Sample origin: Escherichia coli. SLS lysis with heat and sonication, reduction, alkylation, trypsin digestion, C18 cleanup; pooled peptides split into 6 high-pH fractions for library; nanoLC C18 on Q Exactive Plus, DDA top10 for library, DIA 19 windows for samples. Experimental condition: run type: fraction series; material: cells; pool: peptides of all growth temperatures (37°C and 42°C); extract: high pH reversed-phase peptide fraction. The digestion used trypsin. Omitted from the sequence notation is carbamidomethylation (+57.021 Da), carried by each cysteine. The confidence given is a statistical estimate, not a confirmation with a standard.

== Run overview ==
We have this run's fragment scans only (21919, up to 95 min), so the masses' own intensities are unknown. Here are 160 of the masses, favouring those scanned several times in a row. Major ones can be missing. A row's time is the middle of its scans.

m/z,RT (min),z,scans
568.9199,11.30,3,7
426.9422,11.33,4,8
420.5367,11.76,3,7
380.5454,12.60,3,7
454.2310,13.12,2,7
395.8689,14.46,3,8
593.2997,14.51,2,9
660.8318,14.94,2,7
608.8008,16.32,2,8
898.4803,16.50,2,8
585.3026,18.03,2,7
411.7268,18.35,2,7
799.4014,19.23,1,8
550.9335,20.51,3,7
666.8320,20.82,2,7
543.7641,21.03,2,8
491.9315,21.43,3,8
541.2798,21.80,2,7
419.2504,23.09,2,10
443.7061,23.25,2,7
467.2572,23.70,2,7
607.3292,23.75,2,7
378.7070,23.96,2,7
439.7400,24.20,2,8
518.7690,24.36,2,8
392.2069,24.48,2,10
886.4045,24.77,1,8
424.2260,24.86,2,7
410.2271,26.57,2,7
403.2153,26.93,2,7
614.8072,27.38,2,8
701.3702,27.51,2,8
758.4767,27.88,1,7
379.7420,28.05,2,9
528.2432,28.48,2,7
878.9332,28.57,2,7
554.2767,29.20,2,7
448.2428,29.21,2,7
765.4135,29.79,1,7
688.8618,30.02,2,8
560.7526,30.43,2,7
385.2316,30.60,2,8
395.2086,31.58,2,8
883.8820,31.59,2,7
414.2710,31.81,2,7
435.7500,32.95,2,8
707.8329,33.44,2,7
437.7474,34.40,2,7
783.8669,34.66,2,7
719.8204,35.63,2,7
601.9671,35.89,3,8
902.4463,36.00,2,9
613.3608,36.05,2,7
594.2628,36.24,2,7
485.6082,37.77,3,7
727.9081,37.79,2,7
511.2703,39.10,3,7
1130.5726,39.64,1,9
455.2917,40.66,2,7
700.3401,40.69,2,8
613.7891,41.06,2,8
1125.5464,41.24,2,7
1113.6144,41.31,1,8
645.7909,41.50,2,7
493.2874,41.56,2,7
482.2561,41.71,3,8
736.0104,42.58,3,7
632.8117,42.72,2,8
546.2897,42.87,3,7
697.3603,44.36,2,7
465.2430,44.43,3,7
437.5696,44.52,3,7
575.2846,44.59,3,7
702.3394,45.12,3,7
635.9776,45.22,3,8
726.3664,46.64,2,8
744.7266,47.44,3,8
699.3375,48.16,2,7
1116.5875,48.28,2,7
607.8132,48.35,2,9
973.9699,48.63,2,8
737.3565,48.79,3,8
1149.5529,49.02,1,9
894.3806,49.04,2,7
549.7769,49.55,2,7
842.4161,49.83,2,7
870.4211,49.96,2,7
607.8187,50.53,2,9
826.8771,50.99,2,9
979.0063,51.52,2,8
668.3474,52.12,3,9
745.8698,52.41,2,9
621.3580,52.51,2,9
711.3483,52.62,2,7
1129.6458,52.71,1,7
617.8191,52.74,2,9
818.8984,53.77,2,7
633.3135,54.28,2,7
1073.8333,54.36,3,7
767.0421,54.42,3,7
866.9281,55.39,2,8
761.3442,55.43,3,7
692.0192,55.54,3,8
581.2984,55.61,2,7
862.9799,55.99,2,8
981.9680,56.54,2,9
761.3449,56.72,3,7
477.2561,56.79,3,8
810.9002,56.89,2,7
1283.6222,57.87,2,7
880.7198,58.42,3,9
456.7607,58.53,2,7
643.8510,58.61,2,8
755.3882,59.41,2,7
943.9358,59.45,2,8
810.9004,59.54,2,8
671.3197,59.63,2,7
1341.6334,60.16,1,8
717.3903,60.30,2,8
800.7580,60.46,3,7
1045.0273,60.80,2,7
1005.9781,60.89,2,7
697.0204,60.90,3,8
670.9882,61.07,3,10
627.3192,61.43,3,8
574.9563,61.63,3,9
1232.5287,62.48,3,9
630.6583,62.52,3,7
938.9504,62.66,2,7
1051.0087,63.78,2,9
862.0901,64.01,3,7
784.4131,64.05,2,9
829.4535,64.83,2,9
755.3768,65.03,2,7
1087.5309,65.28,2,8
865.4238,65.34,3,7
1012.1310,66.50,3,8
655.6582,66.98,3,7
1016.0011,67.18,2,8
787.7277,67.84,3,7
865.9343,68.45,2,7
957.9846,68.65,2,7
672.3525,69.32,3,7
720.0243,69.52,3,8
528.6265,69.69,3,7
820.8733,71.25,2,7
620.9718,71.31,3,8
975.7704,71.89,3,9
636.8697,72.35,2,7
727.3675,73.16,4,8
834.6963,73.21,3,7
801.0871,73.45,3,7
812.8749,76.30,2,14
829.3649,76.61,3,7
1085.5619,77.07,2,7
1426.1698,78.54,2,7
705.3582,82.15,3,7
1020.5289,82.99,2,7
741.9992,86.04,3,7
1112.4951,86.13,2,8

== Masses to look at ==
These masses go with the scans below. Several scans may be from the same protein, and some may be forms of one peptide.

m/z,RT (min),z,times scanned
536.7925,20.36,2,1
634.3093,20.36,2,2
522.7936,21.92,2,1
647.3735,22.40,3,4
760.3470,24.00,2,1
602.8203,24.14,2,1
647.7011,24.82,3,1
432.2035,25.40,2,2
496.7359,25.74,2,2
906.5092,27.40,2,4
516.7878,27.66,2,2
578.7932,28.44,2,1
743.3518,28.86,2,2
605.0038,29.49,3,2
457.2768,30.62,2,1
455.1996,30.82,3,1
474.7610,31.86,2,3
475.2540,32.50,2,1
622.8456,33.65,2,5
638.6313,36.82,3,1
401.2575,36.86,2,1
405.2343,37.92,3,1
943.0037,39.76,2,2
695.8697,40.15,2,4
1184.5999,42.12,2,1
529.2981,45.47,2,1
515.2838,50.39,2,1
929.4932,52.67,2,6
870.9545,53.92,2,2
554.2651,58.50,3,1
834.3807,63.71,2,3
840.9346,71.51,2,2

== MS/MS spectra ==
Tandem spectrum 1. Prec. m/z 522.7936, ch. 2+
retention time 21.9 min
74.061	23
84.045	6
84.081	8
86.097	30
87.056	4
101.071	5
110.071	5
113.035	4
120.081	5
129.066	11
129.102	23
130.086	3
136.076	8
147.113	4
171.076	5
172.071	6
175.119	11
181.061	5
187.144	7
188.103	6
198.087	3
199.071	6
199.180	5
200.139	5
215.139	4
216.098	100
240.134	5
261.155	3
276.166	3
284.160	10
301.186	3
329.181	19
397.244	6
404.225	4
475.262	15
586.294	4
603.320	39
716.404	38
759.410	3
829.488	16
Candidates: {"TNIIQAQTR": "99%"}
Protein: Uncharacterized protein YhiI (yhiI, P37626)
Fragment assignments: 216.098 is b2, 603.320 is y5, 716.404 is y6, 86.097 is immonium L/I, 74.061 is a1, 329.181 is b3, 829.488 is y7, 475.262 is y4, 175.119 is y1, 84.045 is immonium Q-17, 188.103 is a2, 199.071 is b2-17, 101.071 is immonium Q, 586.294 is y5-17, 404.225 is y3, 87.056 is immonium N, 276.166 is y2, 198.087 is b2-18, 301.186 is a3

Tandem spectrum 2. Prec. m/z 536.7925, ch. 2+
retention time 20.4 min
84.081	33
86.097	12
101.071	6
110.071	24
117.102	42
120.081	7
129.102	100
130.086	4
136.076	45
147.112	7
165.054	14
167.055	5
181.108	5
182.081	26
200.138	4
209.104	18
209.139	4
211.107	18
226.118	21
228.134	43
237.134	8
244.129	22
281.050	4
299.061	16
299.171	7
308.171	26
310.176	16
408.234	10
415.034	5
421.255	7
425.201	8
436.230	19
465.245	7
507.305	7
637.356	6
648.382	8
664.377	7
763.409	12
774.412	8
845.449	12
Candidates: {"VQAHVIDKY": "99%"}
Protein: Chromosome partition protein MukF (mukF, Q8XDG2)
Fragment assignments: 136.076 is immonium Y, 228.134 is b2, 84.081 is immonium K-17, 308.171 is internal AHV, 182.081 is y1, 110.071 is immonium H, 244.129 is internal DK, 436.230 is b4, 211.107 is b2-17, 209.104 is internal AH, 310.176 is y2, 86.097 is immonium L/I, 763.409 is b7, 845.449 is y7, 408.234 is a4, 425.201 is y3, 774.412 is y6, 648.382 is b6, 237.134 is internal HV, 465.245 is internal HVID, 421.255 is internal AHVI, 299.171 is b3, 101.071 is immonium Q, 637.356 is y5, 181.108 is internal AH-28, 200.138 is a2, 209.139 is internal HV-28

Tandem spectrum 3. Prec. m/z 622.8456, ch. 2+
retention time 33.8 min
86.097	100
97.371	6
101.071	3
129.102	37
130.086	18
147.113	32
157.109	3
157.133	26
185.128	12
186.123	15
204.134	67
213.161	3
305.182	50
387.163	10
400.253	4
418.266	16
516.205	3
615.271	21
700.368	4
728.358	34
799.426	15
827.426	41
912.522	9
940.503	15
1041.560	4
Candidates: {"RDDEVIVLTGK": "99%"}
Protein: Large ribosomal subunit protein uL24 (rplX, P60625)
Fragment assignments: 86.097 is immonium L/I, 204.134 is y2, 305.182 is y3, 827.426 is b7, 129.102 is y1-18, 728.358 is b6, 147.113 is y1, 615.271 is b5, 130.086 is y1-17, 418.266 is y4, 799.426 is a7, 940.503 is b8, 186.123 is y2-18, 387.163 is b3, 912.522 is a8, 400.253 is y4-18, 1041.560 is b9, 700.368 is a6, 516.205 is b4, 213.161 is internal VI

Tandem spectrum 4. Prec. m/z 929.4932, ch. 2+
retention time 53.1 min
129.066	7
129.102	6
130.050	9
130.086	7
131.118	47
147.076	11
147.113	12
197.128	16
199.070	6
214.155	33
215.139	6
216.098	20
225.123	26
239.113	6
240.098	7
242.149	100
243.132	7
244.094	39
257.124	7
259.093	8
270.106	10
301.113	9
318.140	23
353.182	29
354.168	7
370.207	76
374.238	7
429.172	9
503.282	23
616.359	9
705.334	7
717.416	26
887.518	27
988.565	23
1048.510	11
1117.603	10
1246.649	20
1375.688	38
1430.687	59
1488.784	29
Candidates: {"LQQIEEETGLTIEQVK": "99%"}
Protein: RNA polymerase sigma factor RpoD (rpoD, P00579)
Fragment assignments: 242.149 is b2, 370.207 is b3, 1375.688 is y12, 214.155 is a2, 353.182 is b3-17, 1488.784 is y13, 887.518 is y8, 717.416 is y6, 225.123 is b2-17, 988.565 is y9, 503.282 is y4, 1246.649 is y11, 197.128 is internal LT-18, 147.113 is y1, 1117.603 is y10, 616.359 is y5, 259.093 is internal EE, 374.238 is y3, 130.086 is y1-17, 257.124 is internal QQ, 243.132 is internal IE, 215.139 is internal LT, 129.102 is y1-18

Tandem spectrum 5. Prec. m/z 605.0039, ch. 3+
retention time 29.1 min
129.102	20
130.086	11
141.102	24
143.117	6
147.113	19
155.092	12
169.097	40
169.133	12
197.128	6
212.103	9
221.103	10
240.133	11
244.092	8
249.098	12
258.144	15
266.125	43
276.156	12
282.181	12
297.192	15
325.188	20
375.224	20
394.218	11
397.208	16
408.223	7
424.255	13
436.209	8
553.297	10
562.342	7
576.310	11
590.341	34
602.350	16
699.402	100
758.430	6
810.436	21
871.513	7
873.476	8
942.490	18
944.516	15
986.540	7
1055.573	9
Candidates: {"HQKPVPALN[Deamidated]QPGGIVEK": "99%"}
Protein: Large ribosomal subunit protein uL24 (rplX, P60625)
Fragment assignments: 699.402 is y7, 266.125 is b2, 169.097 is internal PA, 590.341 is b5, 141.102 is internal PA-28, 810.436 is y8-17, 325.188 is internal PGGI, 129.102 is y1-18, 375.224 is y3, 147.113 is y1, 942.490 is y9, 397.208 is internal PALN[Deamidated], 602.350 is y6, 258.144 is y2-18, 424.255 is internal PGGIV, 276.156 is y2, 282.181 is internal PAL, 169.133 is internal PV-28, 249.098 is b2-17, 130.086 is y1-17, 394.218 is b3, 553.297 is internal PGGIVE, 212.103 is internal PGG, 1055.573 is y10, 244.092 is internal N[Deamidated]Q, 986.540 is b9, 562.342 is a5, 871.513 is b8, 758.430 is b7, 197.128 is internal PV

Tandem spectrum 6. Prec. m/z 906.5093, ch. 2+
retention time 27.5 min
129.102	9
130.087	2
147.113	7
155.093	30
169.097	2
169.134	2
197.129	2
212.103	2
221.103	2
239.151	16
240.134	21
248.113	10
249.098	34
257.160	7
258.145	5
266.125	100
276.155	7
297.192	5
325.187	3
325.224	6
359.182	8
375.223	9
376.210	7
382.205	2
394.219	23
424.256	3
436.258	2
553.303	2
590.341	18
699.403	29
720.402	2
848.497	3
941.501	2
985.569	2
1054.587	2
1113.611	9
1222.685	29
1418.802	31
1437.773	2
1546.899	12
Relative to scan 5, the neutral mass is about 0.99 Da lighter. The peaks in common include scan 5's b2, b3, b5, y1, y2, y3 and y7. Moved by the same mass: that scan's b9 to 985.569, y9 to 941.501, y10 to 1054.587.
Candidates: {"HQKPVPALNQPGGIVEK": "99%"}
Protein: Large ribosomal subunit protein uL24 (rplX, P60625)
Fragment assignments: 266.125 is b2, 249.098 is b2-17, 1418.802 is y14, 1222.685 is y12, 699.403 is y7, 394.219 is b3, 590.341 is b5, 1546.899 is y15, 248.113 is b2-18, 1113.611 is b10, 129.102 is y1-18, 375.223 is y3, 276.155 is y2, 376.210 is b3-18, 147.113 is y1, 257.160 is internal QK, 325.224 is internal KPV, 258.145 is y2-18, 325.187 is internal PGGI, 424.256 is internal PGGIV, 985.569 is b9, 941.501 is y9, 436.258 is b8^2, 169.134 is internal PV-28, 1054.587 is y10, 212.103 is internal PGG, 169.097 is internal PA, 130.087 is y1-17, 197.129 is internal PV

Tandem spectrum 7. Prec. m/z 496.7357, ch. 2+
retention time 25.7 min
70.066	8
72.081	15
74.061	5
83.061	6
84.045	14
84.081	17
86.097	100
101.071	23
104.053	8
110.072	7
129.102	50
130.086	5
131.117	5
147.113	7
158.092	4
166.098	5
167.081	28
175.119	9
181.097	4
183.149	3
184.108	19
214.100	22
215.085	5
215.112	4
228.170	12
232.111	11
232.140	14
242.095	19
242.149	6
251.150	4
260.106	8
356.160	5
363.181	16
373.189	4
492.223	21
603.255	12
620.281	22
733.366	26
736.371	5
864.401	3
Candidates: {"QMLQEMGR": "99%"}
Protein: RNA polymerase sigma factor RpoD (rpoD, P00579)
Fragment assignments: 86.097 is immonium L/I, 733.366 is y6, 101.071 is a1, 620.281 is y5, 492.223 is y4, 242.095 is b2-18, 363.181 is y3, 84.045 is immonium E-18, 232.140 is y2, 603.255 is y5-17, 232.111 is a2, 175.119 is y1, 104.053 is immonium M, 260.106 is b2, 242.149 is internal LQ, 356.160 is b3-17, 158.092 is y1-17, 215.112 is y2-17, 373.189 is b3, 864.401 is y7

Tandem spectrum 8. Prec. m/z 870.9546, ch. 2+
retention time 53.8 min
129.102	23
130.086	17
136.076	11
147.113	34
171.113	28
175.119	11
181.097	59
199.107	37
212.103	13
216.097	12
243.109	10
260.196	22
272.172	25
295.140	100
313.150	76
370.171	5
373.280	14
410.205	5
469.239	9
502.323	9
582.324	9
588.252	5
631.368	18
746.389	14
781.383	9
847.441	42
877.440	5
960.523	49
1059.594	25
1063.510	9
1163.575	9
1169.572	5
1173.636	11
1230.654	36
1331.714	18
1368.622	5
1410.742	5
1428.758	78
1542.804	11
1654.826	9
Candidates: {"PTNPTGNVITDEELLK": "99%"}
Protein: Valine--pyruvate aminotransferase (avtA, P09053)
Fragment assignments: 295.140 is b3-18, 1428.758 is y13, 313.150 is b3, 181.097 is b2-18, 960.523 is y8, 847.441 is y7, 199.107 is b2, 1230.654 is y11, 147.113 is y1, 171.113 is a2, 1059.594 is y9, 129.102 is y1-18, 260.196 is y2, 1331.714 is y12, 631.368 is y5, 130.086 is y1-17, 373.280 is y3, 746.389 is y6, 212.103 is internal NP, 216.097 is internal TN, 1173.636 is y10, 1542.804 is y14, 781.383 is b8, 502.323 is y4, 582.324 is internal PTGNVI, 469.239 is internal PTGNV, 1410.742 is y13-18, 877.440 is b9-17, 1368.622 is b13, 370.171 is internal NPTG, 410.205 is b4

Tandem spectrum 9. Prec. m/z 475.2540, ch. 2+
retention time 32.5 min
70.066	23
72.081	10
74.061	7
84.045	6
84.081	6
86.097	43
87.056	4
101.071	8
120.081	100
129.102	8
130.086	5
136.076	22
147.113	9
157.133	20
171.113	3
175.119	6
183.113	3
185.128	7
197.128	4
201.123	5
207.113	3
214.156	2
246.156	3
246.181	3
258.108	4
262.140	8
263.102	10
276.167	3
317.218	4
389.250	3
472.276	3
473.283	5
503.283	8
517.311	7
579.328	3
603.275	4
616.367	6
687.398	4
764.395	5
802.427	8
Candidates: {"FN[Deamidated]AIGEAVK": "99%"}
Protein: Protein YdgH (ydgH, P76177)
Fragment assignments: 120.081 is immonium F, 86.097 is immonium L/I, 157.133 is internal AI-28, 72.081 is immonium V, 263.102 is b2, 147.113 is y1, 503.283 is y5, 802.427 is y8, 129.102 is y1-18, 185.128 is internal AI, 84.045 is immonium E-18, 84.081 is immonium K-17, 616.367 is y6, 130.086 is y1-17, 258.108 is internal GEA, 317.218 is y3, 687.398 is y7, 246.181 is y2, 171.113 is internal IG

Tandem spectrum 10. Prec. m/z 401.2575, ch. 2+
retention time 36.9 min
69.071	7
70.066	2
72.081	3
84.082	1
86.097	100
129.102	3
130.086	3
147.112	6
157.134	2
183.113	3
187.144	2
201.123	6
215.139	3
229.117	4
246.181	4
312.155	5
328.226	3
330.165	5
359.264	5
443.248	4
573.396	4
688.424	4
Candidates: {"IDTILVK": "99%"}
Protein: Uncharacterized protein YhiI (yhiI, P37626)
Fragment assignments: 86.097 is immonium L/I, 201.123 is a2, 147.112 is y1, 312.155 is b3-18, 330.165 is b3, 359.264 is y3, 246.181 is y2, 573.396 is y5, 229.117 is b2, 688.424 is y6, 443.248 is b4, 130.086 is y1-17, 129.102 is y1-18, 215.139 is internal TI, 72.081 is immonium V, 187.144 is internal TI-28, 84.082 is immonium K-17

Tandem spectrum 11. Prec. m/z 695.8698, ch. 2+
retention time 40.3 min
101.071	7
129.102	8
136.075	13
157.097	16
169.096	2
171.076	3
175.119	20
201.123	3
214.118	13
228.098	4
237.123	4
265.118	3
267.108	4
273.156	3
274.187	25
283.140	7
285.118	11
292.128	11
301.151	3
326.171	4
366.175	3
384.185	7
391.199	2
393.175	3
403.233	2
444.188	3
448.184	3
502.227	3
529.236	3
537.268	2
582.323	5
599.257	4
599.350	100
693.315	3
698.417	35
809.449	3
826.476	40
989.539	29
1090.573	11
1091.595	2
Candidates: {"VGGSTYQVPVEVR": "90%"}
Protein: Small ribosomal subunit protein uS7 (rpsG, P02359)
Fragment assignments: 599.350 is y5, 826.476 is y7, 698.417 is y6, 989.539 is y8, 274.187 is y2, 175.119 is y1, 157.097 is b2, 136.075 is immonium Y, 214.118 is b3, 292.128 is internal YQ, 129.102 is a2, 384.185 is b5-18, 101.071 is immonium Q, 283.140 is b4-18, 582.323 is y5-17, 237.123 is internal TY-28, 326.171 is internal PVE, 693.315 is b7, 809.449 is y7-17, 273.156 is a4, 265.118 is internal TY, 393.175 is internal TYQ, 301.151 is b4, 391.199 is internal YQV, 403.233 is y3

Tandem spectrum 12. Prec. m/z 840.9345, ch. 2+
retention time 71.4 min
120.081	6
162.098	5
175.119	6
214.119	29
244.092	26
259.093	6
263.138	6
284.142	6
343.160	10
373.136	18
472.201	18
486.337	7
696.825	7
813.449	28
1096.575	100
Candidates: {"VNEELPWPDDLVVR": "99%"}
Protein: Uncharacterized protein YhiI (yhiI, P37626)
Fragment assignments: 1096.575 is y9, 214.119 is b2, 813.449 is y7, 244.092 is internal NE, 472.201 is b4, 373.136 is internal NEE, 343.160 is b3, 486.337 is y4, 259.093 is internal EE, 175.119 is y1

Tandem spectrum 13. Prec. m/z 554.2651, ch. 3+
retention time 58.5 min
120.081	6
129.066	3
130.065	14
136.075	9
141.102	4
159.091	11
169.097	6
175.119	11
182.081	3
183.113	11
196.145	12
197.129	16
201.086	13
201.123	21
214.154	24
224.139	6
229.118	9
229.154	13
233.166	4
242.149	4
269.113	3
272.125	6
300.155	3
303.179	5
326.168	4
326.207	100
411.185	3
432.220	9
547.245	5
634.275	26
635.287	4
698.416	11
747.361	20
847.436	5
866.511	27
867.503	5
Candidates: {"EVAEAWEVLSDEQR": "99%"}
Protein: Curved DNA-binding protein (cbpA, Q7AFV7)
Fragment assignments: 634.275 is y5, 201.123 is a2, 747.361 is y6, 175.119 is y1, 159.091 is immonium W, 432.220 is y3, 229.118 is b2, 272.125 is internal AEA, 547.245 is y4, 303.179 is y2, 411.185 is b4-18, 300.155 is b3

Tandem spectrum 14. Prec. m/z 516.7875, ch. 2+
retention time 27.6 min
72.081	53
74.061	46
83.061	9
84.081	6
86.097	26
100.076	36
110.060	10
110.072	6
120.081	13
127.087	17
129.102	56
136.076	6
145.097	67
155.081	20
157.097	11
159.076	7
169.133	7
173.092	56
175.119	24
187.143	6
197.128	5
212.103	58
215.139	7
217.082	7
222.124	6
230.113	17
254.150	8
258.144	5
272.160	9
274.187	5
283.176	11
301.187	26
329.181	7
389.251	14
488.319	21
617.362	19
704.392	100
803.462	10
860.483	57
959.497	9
Candidates: {"ATGVSEVTIR": "99%"}
Protein: Uncharacterized HTH-type transcriptional regulator YciT (yciT, P76034)
Fragment assignments: 704.392 is y6, 145.097 is a2, 212.103 is b3-18, 860.483 is y8, 173.092 is b2, 129.102 is internal GV-28, 72.081 is immonium V, 74.061 is immonium T, 301.187 is a4, 86.097 is immonium L/I, 175.119 is y1, 488.319 is y4, 155.081 is b2-18, 617.362 is y5, 230.113 is b3, 389.251 is y3, 157.097 is internal GV, 803.462 is y7, 159.076 is internal TG, 329.181 is b4, 215.139 is internal TI, 217.082 is internal SE, 187.143 is internal TI-28, 197.128 is internal TI-18, 258.144 is internal TGV

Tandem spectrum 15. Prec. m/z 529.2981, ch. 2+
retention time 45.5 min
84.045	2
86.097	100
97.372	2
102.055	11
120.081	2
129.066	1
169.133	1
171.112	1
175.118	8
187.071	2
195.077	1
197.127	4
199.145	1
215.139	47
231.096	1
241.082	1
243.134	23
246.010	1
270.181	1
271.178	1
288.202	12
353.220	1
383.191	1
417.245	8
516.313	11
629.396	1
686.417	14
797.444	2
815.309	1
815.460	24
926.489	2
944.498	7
Candidates: {"LEEGLVELR": "99%"}
Protein: C4-dicarboxylate transporter DcuA (dcuA, P0ABN7)
Fragment assignments: 86.097 is immonium L/I, 215.139 is a2, 815.460 is y7, 243.134 is b2, 686.417 is y6, 288.202 is y2, 516.313 is y4, 102.055 is immonium E, 417.245 is y3, 175.118 is y1, 944.498 is y8, 84.045 is immonium E-18, 187.071 is internal EG, 797.444 is y7-18, 926.489 is y8-18, 629.396 is y5, 271.178 is y2-17, 270.181 is internal GLV, 171.112 is internal GL

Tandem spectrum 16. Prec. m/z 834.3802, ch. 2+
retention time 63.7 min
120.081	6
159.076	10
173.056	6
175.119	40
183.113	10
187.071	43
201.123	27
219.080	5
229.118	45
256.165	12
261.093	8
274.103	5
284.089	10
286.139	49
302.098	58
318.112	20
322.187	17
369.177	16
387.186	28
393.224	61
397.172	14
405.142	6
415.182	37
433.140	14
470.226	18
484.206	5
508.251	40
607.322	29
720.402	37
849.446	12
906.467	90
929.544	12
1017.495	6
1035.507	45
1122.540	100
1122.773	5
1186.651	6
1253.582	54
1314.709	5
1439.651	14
Candidates: {"LDGEMSEGELVDAFR": "99%"}
Protein: Chromosome partition protein MukF (mukF, Q8XDG2)
Fragment assignments: 1122.540 is y10, 906.467 is y8, 393.224 is y3, 302.098 is internal DGE, 1253.582 is y11, 286.139 is b3, 1035.507 is y9, 229.118 is b2, 187.071 is internal GE, 175.119 is y1, 508.251 is y4, 720.402 is y6, 415.182 is b4, 607.322 is y5, 387.186 is a4, 201.123 is a2, 318.112 is internal GEM, 322.187 is y2, 397.172 is b4-18, 433.140 is internal DGEM, 1439.651 is y13, 849.446 is y7, 284.089 is internal DGE-18, 159.076 is internal GE-28, 173.056 is internal DG, 1017.495 is y9-18, 405.142 is internal GEMS, 120.081 is immonium F, 274.103 is internal SEG, 219.080 is internal MS

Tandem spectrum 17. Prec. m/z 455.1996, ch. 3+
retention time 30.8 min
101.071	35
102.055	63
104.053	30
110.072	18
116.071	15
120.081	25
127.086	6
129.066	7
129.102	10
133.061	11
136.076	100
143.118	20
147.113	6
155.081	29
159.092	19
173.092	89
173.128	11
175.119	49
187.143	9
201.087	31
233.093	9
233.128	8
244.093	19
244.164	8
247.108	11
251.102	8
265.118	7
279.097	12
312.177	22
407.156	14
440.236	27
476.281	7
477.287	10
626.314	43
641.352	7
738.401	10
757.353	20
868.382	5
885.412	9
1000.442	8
Candidates: {"AEYDQMWQHR": "99%"}
Protein: Curved DNA-binding protein (cbpA, Q7AFV7)
Fragment assignments: 136.076 is immonium Y, 173.092 is a2, 102.055 is immonium E, 175.119 is y1, 626.314 is y4, 101.071 is immonium Q, 201.087 is b2, 104.053 is immonium M, 440.236 is y3, 312.177 is y2, 757.353 is y5, 159.092 is immonium W, 244.093 is internal DQ, 110.072 is immonium H, 407.156 is internal YDQ, 279.097 is internal YD, 885.412 is y6, 1000.442 is y7, 251.102 is internal YD-28, 868.382 is y6-17

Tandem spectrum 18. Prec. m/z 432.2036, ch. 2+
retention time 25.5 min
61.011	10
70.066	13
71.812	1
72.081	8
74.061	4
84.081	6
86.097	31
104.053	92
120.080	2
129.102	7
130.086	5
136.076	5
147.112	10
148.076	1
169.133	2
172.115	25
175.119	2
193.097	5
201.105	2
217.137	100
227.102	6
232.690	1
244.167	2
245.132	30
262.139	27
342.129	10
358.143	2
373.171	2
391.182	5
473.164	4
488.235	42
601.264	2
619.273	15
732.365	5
Candidates: {"MLMPEDK": "99%"}
Protein: RNA polymerase sigma factor RpoD (rpoD, P00579)
Fragment assignments: 217.137 is a2, 104.053 is immonium M, 488.235 is y4, 86.097 is immonium L/I, 245.132 is b2, 262.139 is y2, 619.273 is y5, 70.066 is immonium P, 147.112 is y1, 342.129 is internal PED, 129.102 is y1-18, 227.102 is internal PE, 84.081 is immonium K-17, 391.182 is y3, 732.365 is y6, 130.086 is y1-17, 358.143 is internal MPE, 373.171 is y3-18, 601.264 is y5-18

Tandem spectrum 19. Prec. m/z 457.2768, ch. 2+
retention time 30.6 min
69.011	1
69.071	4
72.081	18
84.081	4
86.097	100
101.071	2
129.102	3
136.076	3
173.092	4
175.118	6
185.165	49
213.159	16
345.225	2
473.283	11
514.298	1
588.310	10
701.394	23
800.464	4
Candidates: {"IVIDQAVR": "99%"}
Protein: Chromosome partition protein MukF (mukF, Q8XDG2)
Fragment assignments: 86.097 is immonium L/I, 185.165 is a2, 701.394 is y6, 72.081 is immonium V, 213.159 is b2, 473.283 is y4, 588.310 is y5, 175.118 is y1, 800.464 is y7, 101.071 is immonium Q, 345.225 is y3

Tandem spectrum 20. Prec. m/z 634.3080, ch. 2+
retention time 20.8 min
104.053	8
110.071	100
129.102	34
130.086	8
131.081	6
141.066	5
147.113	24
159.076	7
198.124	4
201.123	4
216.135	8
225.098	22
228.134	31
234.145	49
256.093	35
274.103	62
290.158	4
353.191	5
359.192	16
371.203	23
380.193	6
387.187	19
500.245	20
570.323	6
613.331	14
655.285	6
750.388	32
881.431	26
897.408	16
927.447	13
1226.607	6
Candidates: {"ASDLMHLEHSK": "99%"}
Protein: Uncharacterized HTH-type transcriptional regulator YciT (yciT, P76034)
Fragment assignments: 110.071 is immonium H, 274.103 is b3, 234.145 is y2, 256.093 is b3-18, 129.102 is y1-18, 750.388 is y6, 881.431 is y7, 147.113 is y1, 371.203 is y3, 225.098 is internal HS, 500.245 is y4, 387.187 is b4, 359.192 is a4, 897.408 is b8, 613.331 is y5, 216.135 is y2-18, 104.053 is immonium M, 130.086 is y1-17, 159.076 is b2, 131.081 is a2, 380.193 is internal HLE, 655.285 is b6, 353.191 is y3-18, 141.066 is b2-18

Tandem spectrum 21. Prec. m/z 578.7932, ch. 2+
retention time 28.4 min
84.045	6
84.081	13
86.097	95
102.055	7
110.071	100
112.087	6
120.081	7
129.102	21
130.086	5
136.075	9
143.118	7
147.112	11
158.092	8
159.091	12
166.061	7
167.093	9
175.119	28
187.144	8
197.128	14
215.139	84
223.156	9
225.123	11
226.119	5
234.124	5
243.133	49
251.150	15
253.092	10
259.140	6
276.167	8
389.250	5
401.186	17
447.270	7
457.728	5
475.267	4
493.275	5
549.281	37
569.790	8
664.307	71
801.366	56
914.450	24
Candidates: {"ELLHDCLTR": "99%"}
Protein: 2-C-methyl-D-erythritol 4-phosphate cytidylyltransferase (ispD, Q8X7Y4)
Fragment assignments: 110.071 is immonium H, 86.097 is immonium L/I, 215.139 is a2, 664.307 is y5, 801.366 is y6, 243.133 is b2, 549.281 is y4, 175.119 is y1, 914.450 is y7, 401.186 is y6^2, 251.150 is internal LH, 225.123 is b2-18, 253.092 is internal HD, 223.156 is internal LH-28, 276.167 is y2, 569.790 is p-18^2, 158.092 is y1-17, 102.055 is a1, 84.045 is immonium E-18, 259.140 is y2-17, 112.087 is immonium R-17, 389.250 is y3, 493.275 is b4, 457.728 is y7^2, 475.267 is b4-18

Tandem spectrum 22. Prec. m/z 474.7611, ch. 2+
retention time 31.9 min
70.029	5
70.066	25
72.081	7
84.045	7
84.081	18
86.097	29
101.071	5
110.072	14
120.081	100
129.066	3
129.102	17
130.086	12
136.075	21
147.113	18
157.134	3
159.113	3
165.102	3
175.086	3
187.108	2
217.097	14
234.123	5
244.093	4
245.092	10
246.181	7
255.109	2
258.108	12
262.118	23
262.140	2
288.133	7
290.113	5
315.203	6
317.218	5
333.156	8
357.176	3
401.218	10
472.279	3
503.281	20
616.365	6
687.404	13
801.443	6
Compared with scan 9, this peptide measures about 0.99 Da lighter. The peaks in common include scan 9's y1, y2, y3, y5, y6 and y7. Shifted by that mass: that scan's b2 to 262.118, y8 to 801.443.
Candidates: {"FNAIGEAVK": "99%"}
Protein: Protein YdgH (ydgH, P76177)
Fragment assignments: 120.081 is immonium F, 86.097 is immonium L/I, 262.118 is b2, 503.281 is y5, 84.081 is immonium K-17, 147.113 is y1, 129.102 is y1-18, 687.404 is y7, 130.086 is y1-17, 258.108 is internal GEA, 245.092 is b2-17, 333.156 is b3, 84.045 is immonium E-18, 72.081 is immonium V, 246.181 is y2, 616.365 is y6, 801.443 is y8, 317.218 is y3, 234.123 is a2, 357.176 is internal GEAV

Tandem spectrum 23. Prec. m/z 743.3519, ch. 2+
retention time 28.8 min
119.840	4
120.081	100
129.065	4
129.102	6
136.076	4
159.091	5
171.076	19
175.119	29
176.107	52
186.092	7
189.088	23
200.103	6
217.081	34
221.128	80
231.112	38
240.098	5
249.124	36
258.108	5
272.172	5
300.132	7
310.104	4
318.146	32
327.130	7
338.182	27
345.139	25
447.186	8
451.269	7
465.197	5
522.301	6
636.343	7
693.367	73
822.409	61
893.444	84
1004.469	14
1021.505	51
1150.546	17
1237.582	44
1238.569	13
Candidates: {"FTSEQAEGNAIYR": "99%"}
Protein: Chromosome partition protein MukF (mukF, Q8XDG2)
Fragment assignments: 120.081 is immonium F, 893.444 is y8, 221.128 is a2, 693.367 is y6, 822.409 is y7, 1021.505 is y9, 1237.582 is y11, 231.112 is b2-18, 249.124 is b2, 217.081 is internal SE, 318.146 is b3-18, 175.119 is y1, 338.182 is y2, 345.139 is internal SEQ, 189.088 is internal TS, 171.076 is internal TS-18, 1150.546 is y10, 1004.469 is y9-17, 447.186 is b4-18, 636.343 is y5, 451.269 is y3, 327.130 is internal SEQ-18, 200.103 is internal QA, 522.301 is y4, 465.197 is b4, 240.098 is internal EQ-18, 258.108 is internal EQ, 136.076 is immonium Y

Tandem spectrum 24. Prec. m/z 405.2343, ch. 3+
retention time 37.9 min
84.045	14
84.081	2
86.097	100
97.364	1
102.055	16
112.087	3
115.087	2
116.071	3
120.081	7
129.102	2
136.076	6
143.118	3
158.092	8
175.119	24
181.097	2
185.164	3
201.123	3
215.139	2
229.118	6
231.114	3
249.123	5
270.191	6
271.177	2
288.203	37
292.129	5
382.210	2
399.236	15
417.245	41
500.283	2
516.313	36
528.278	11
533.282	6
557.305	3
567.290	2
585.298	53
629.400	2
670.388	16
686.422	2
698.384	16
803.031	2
Compared with scan 15, this peptide measures about 156.10 Da heavier. Recurring here: scan 15's y1, y2, y3, y4, y5 and y6. Moved by the same mass: that scan's b2 to 399.236 (b3 here).
Candidates: {"RLEEGLVELR": "99%"}
Protein: C4-dicarboxylate transporter DcuA (dcuA, P0ABN7)
Fragment assignments: 86.097 is immonium L/I, 585.298 is b5, 417.245 is y3, 288.203 is y2, 516.313 is y4, 175.119 is y1, 670.388 is a6, 698.384 is b6, 102.055 is immonium E, 399.236 is b3, 84.045 is immonium E-18, 528.278 is b4, 158.092 is y1-17, 229.118 is internal VE, 270.191 is b2, 201.123 is internal VE-28, 112.087 is immonium R-17, 557.305 is a5, 271.177 is y2-17, 686.422 is y6, 500.283 is a4, 629.400 is y5, 567.290 is b5-18, 382.210 is b3-17

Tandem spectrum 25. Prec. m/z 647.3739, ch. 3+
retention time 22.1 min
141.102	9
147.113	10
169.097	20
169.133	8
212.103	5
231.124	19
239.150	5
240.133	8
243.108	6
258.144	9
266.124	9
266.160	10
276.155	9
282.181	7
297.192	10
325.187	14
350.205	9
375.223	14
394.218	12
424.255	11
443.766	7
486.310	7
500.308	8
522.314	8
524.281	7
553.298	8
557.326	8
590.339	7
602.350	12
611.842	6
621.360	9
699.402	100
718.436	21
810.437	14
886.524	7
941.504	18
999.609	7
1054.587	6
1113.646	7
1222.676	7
Compared with scan 6, this peptide measures about 128.10 Da heavier. Shared peaks include that scan's y1, y2, y3, y7, y9, y10 and y12. Moved by the same mass, divided by the ion's charge: scan 6's b2 to 394.218 (b3 here), b3 to 522.314 (b4 here), b5 to 718.436 (b6 here), b8^2 to 500.308 (b9^2 here), b9 to 1113.646 (b10 here).
Candidates: {"KHQKPVPALNQPGGIVEK": "99%"}
Protein: Large ribosomal subunit protein uL24 (rplX, P60625)
Fragment assignments: 699.402 is y7, 718.436 is b6, 169.097 is internal PA, 941.504 is y9, 325.187 is internal PGGI, 810.437 is y8-17, 375.223 is y3, 394.218 is b3, 602.350 is y6, 424.255 is internal PGGIV, 266.160 is b2, 147.113 is y1, 350.205 is y7^2, 141.102 is internal PA-28, 266.124 is internal HQ, 621.360 is b11^2, 276.155 is y2, 258.144 is y2-18, 522.314 is b4, 500.308 is b9^2, 553.298 is internal PGGIVE, 557.326 is b10^2, 282.181 is internal PAL, 1222.676 is y12, 886.524 is b8, 999.609 is b9, 1113.646 is b10, 443.766 is b8^2, 524.281 is internal PALNQ, 1054.587 is y10, 243.108 is internal NQ, 611.842 is y12^2, 212.103 is internal PGG

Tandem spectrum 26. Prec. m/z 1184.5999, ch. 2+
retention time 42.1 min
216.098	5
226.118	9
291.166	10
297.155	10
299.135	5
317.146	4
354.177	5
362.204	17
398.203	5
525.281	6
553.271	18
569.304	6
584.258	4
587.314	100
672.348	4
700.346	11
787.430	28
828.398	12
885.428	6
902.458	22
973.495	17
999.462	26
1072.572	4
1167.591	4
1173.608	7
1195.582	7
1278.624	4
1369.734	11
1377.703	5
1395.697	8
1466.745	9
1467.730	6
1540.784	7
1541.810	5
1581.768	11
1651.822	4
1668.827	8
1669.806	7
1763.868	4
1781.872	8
Candidates: {"SQTVHFQGNPVTVAN[Deamidated]SIPQAGSK": "99%"}
Protein: Thiol peroxidase (tpx, P0A864)
Fragment assignments: 587.314 is y6, 787.430 is y8, 999.462 is b9, 902.458 is y9, 553.271 is b5, 362.204 is y4, 973.495 is y10, 828.398 is b7, 700.346 is b6, 1369.734 is y14, 1581.768 is b15, 291.166 is y3, 297.155 is internal PQA, 1466.745 is b14, 226.118 is internal PQ, 1781.872 is b17, 1395.697 is b13, 1173.608 is y12, 1540.784 is y16, 1195.582 is b11, 885.428 is b8, 525.281 is a5, 569.304 is y6-18, 398.203 is b4-18, 299.135 is b3-18, 354.177 is internal PQAG, 216.098 is b2, 1377.703 is b13-18, 1651.822 is y17-17, 1278.624 is b12-18, 1763.868 is b17-18, 1072.572 is y11, 317.146 is b3, 672.348 is a6, 1167.591 is a11

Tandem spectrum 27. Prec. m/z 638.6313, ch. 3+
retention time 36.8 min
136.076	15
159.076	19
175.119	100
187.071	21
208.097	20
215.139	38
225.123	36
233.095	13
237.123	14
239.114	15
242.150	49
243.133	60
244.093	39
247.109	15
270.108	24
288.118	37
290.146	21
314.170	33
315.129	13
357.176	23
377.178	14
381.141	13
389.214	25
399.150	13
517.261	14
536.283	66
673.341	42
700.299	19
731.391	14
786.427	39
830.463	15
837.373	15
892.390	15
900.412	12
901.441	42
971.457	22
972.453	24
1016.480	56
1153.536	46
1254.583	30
Candidates: {"IQDATMTHDDLHFVDR": "99%"}
Protein: Chromosome partition protein MukF (mukF, Q8XDG2)
Fragment assignments: 175.119 is y1, 536.283 is y4, 1016.480 is y8, 242.150 is b2, 1153.536 is y9, 673.341 is y5, 244.093 is internal QD, 786.427 is y6, 288.118 is internal DAT, 225.123 is b2-17, 1254.583 is y10, 389.214 is y3, 270.108 is internal DAT-18, 357.176 is b3, 290.146 is y2, 187.071 is internal DA, 159.076 is internal DA-28, 892.390 is y15-17^2, 239.114 is internal TH, 315.129 is internal QDA, 233.095 is internal TM
Likely also present: IEAVTGEGAIATVHADSDR [z=3] - 243.133 is b2, 314.170 is b3, 377.178 is y3, 700.299 is y6, 900.412 is y8, 971.457 is y9

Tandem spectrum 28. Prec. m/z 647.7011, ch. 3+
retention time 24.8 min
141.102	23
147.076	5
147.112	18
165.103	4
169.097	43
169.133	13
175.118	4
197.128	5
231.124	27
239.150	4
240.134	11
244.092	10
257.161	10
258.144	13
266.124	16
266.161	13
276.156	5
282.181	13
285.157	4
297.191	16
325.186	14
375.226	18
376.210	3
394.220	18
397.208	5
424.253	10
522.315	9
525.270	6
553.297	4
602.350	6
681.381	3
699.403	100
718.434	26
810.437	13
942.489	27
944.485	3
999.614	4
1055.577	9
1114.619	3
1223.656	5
Relative to scan 25, this peptide measures about 0.98 Da heavier. Recurring here: scan 25's b4, b6, b9, y1, y2, y3, y6 and y7. Moved by the same mass: that scan's y9 to 942.489, y10 to 1055.577, y12 to 1223.656.
Candidates: {"KHQKPVPALN[Deamidated]QPGGIVEK": "98%"}
Protein: Large ribosomal subunit protein uL24 (rplX, P60625)
Fragment assignments: 699.403 is y7, 169.097 is internal PA, 942.489 is y9, 718.434 is b6, 141.102 is internal PA-28, 394.220 is b3, 147.112 is y1, 375.226 is y3, 266.124 is internal HQ, 325.186 is internal PGGI, 169.133 is internal PV-28, 282.181 is internal PAL, 266.161 is b2, 258.144 is y2-18, 810.437 is y8-17, 424.253 is internal PGGIV, 244.092 is internal N[Deamidated]Q, 257.161 is internal QK, 522.315 is b4, 1055.577 is y10, 525.270 is internal PALN[Deamidated]Q, 602.350 is y6, 276.156 is y2, 397.208 is internal PALN[Deamidated], 197.128 is internal PV, 1223.656 is y12, 999.614 is b9, 553.297 is internal PGGIVE, 376.210 is b3-18

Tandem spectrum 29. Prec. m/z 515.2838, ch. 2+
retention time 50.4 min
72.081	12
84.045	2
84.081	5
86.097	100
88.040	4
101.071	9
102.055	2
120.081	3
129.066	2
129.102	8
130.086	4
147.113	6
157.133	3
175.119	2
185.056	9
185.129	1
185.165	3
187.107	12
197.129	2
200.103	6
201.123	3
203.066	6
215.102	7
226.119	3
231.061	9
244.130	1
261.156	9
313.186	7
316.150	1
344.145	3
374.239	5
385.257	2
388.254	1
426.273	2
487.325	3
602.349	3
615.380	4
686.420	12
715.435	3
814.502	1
Candidates: {"DDIAQLLNK": "99%"}
Protein: Chromosome partition protein MukF (mukF, Q8XDG2)
Fragment assignments: 86.097 is immonium L/I, 686.420 is y6, 231.061 is b2, 261.156 is y2, 101.071 is immonium Q, 129.102 is y1-18, 313.186 is internal IAQ, 147.113 is y1, 200.103 is internal AQ, 203.066 is a2, 374.239 is y3, 84.081 is immonium K-17, 88.040 is a1, 130.086 is y1-17, 615.380 is y5, 487.325 is y4, 344.145 is b3, 157.133 is internal IA-28, 84.045 is immonium Q-17, 426.273 is internal IAQL, 244.130 is y2-17, 316.150 is a3, 185.129 is internal IA
Likely also present: DVVLVDAGLK [z=2] - 215.102 is b2, 388.254 is y4, 602.349 is y6, 715.435 is y7, 814.502 is y8

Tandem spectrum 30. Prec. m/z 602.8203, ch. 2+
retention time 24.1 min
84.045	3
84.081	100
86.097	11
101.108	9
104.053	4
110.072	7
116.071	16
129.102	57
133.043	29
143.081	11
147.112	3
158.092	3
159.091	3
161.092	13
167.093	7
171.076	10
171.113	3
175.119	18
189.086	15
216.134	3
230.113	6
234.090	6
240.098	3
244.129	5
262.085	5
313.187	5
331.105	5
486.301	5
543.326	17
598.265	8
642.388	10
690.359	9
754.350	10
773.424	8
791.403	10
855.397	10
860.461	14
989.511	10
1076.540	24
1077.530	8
Candidates: {"KSESMVGPLTR": "99%"}
Protein: Uncharacterized HTH-type transcriptional regulator YciT (yciT, P76034)
Fragment assignments: 84.081 is immonium K-17, 1076.540 is y10, 175.119 is y1, 543.326 is y5, 860.461 is y8, 86.097 is immonium L/I, 642.388 is y6, 989.511 is y9, 101.108 is a1, 773.424 is y7, 313.187 is y6-17^2, 486.301 is y4, 104.053 is immonium M, 216.134 is b2, 84.045 is immonium E-18, 158.092 is y1-17

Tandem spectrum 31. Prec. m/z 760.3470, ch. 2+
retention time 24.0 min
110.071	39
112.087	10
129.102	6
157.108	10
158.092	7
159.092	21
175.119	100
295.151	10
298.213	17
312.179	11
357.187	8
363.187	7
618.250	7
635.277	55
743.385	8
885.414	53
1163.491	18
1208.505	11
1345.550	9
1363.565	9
Compared with scan 17, this peptide measures about 156.10 Da heavier. The peaks in common include that scan's y1, y2 and y6. Shifted by that mass: scan 17's b2 to 357.187 (b3 here).
Candidates: {"RAEYDQMWQHR": "99%"}
Protein: Curved DNA-binding protein (cbpA, Q7AFV7)
Fragment assignments: 175.119 is y1, 635.277 is b5, 885.414 is y6, 110.071 is immonium H, 159.092 is immonium W, 1163.491 is y8, 312.179 is y2, 1208.505 is b9, 157.108 is y1-18, 295.151 is y2-17, 112.087 is immonium R-17, 1363.565 is y10, 1345.550 is b10, 357.187 is b3, 618.250 is b5-17, 158.092 is y1-17

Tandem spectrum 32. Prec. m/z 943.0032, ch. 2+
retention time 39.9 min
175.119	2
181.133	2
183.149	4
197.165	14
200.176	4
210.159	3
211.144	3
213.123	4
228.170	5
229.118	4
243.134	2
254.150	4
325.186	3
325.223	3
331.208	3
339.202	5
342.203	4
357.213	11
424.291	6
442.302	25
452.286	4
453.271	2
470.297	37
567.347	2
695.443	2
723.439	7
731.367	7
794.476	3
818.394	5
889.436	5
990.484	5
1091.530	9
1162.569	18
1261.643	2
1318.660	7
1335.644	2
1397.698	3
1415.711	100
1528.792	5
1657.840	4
Candidates: {"KVEIPGVATTASPSSEVGR": "99%"}
Protein: Protein YdgH (ydgH, P76177)
Fragment assignments: 1415.711 is y15, 470.297 is b4, 442.302 is a4, 1162.569 is y12, 357.213 is b3, 1091.530 is y11, 731.367 is y7, 1318.660 is y14, 723.439 is b7, 990.484 is y10, 818.394 is y8, 889.436 is y9, 228.170 is b2, 339.202 is b3-18, 1528.792 is y16, 254.150 is internal PGV, 1657.840 is y17, 452.286 is b4-18, 200.176 is a2, 229.118 is internal VE, 342.203 is internal VEI, 331.208 is y3, 325.186 is internal PGVA, 210.159 is b2-18, 794.476 is b8, 1397.698 is y15-18, 211.144 is b2-17, 243.134 is internal EI, 175.119 is y1, 567.347 is b5, 1261.643 is y13, 695.443 is a7, 453.271 is b4-17

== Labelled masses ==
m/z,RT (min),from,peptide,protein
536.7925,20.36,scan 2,VQAHVIDKY,mukF
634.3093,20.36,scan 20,ASDLMHLEHSK,yciT
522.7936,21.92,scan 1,TNIIQAQTR,yhiI
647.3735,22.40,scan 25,KHQKPVPALNQPGGIVEK,rplX
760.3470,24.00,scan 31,RAEYDQMWQHR,cbpA
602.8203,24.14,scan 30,KSESMVGPLTR,yciT
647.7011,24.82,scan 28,KHQKPVPALN[Deamidated]QPGGIVEK,rplX
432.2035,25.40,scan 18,MLMPEDK,rpoD
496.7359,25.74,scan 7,QMLQEMGR,rpoD
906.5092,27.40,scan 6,HQKPVPALNQPGGIVEK,rplX
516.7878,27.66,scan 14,ATGVSEVTIR,yciT
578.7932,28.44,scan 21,ELLHDCLTR,ispD
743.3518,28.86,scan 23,FTSEQAEGNAIYR,mukF
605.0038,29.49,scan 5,HQKPVPALN[Deamidated]QPGGIVEK,rplX
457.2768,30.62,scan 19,IVIDQAVR,mukF
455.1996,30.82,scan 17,AEYDQMWQHR,cbpA
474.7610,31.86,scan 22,FNAIGEAVK,ydgH
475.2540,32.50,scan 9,FN[Deamidated]AIGEAVK,ydgH
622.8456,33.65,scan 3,RDDEVIVLTGK,rplX
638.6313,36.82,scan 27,IQDATMTHDDLHFVDR,mukF
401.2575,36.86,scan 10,IDTILVK,yhiI
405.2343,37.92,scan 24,RLEEGLVELR,dcuA
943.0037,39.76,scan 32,KVEIPGVATTASPSSEVGR,ydgH
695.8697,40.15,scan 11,VGGSTYQVPVEVR,rpsG
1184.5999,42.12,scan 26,SQTVHFQGNPVTVAN[Deamidated]SIPQAGSK,tpx
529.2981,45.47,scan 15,LEEGLVELR,dcuA
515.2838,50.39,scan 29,DDIAQLLNK,mukF
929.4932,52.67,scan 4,LQQIEEETGLTIEQVK,rpoD
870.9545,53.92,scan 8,PTNPTGNVITDEELLK,avtA
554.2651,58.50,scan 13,EVAEAWEVLSDEQR,cbpA
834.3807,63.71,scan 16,LDGEMSEGELVDAFR,mukF
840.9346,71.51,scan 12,VNEELPWPDDLVVR,yhiI

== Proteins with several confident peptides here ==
- Scans 1, 10 and 12: 3 peptides of Uncharacterized protein YhiI (yhiI, P37626). These scans cover residues 58-64, 186-194 and 339-352 of its 355 residues.
- Scans 2, 16, 19, 23, 27 and 29: 6 peptides of Chromosome partition protein MukF (mukF, Q8XDG2). These scans cover residues 43-57, 90-102, 187-195, 236-251, 400-407 and 432-440 of its 440 residues.
- Scans 3, 5, 6, 25 and 28: 3 peptides of Large ribosomal subunit protein uL24 (rplX, P60625). These scans cover residues 7-17 and 44-61 of its 104 residues.
- Scans 4, 7 and 18: 3 peptides of RNA polymerase sigma factor RpoD (rpoD, P00579). These scans cover residues 344-359, 469-476 and 487-493 of its 613 residues.
- Scans 9, 22 and 32: 2 peptides of Protein YdgH (ydgH, P76177). These scans cover residues 46-54 and 208-226 of its 314 residues.
- Scans 13, 17 and 31: 3 peptides of Curved DNA-binding protein (cbpA, Q7AFV7). These scans cover residues 48-72 of its 306 residues.
- Scans 14, 20 and 30: 3 peptides of Uncharacterized HTH-type transcriptional regulator YciT (yciT, P76034). These scans cover residues 26-35, 142-152 and 231-241 of its 249 residues.
- Scans 15 and 24: 2 peptides of C4-dicarboxylate transporter DcuA (dcuA, P0ABN7). These scans cover residues 203-212 of its 433 residues.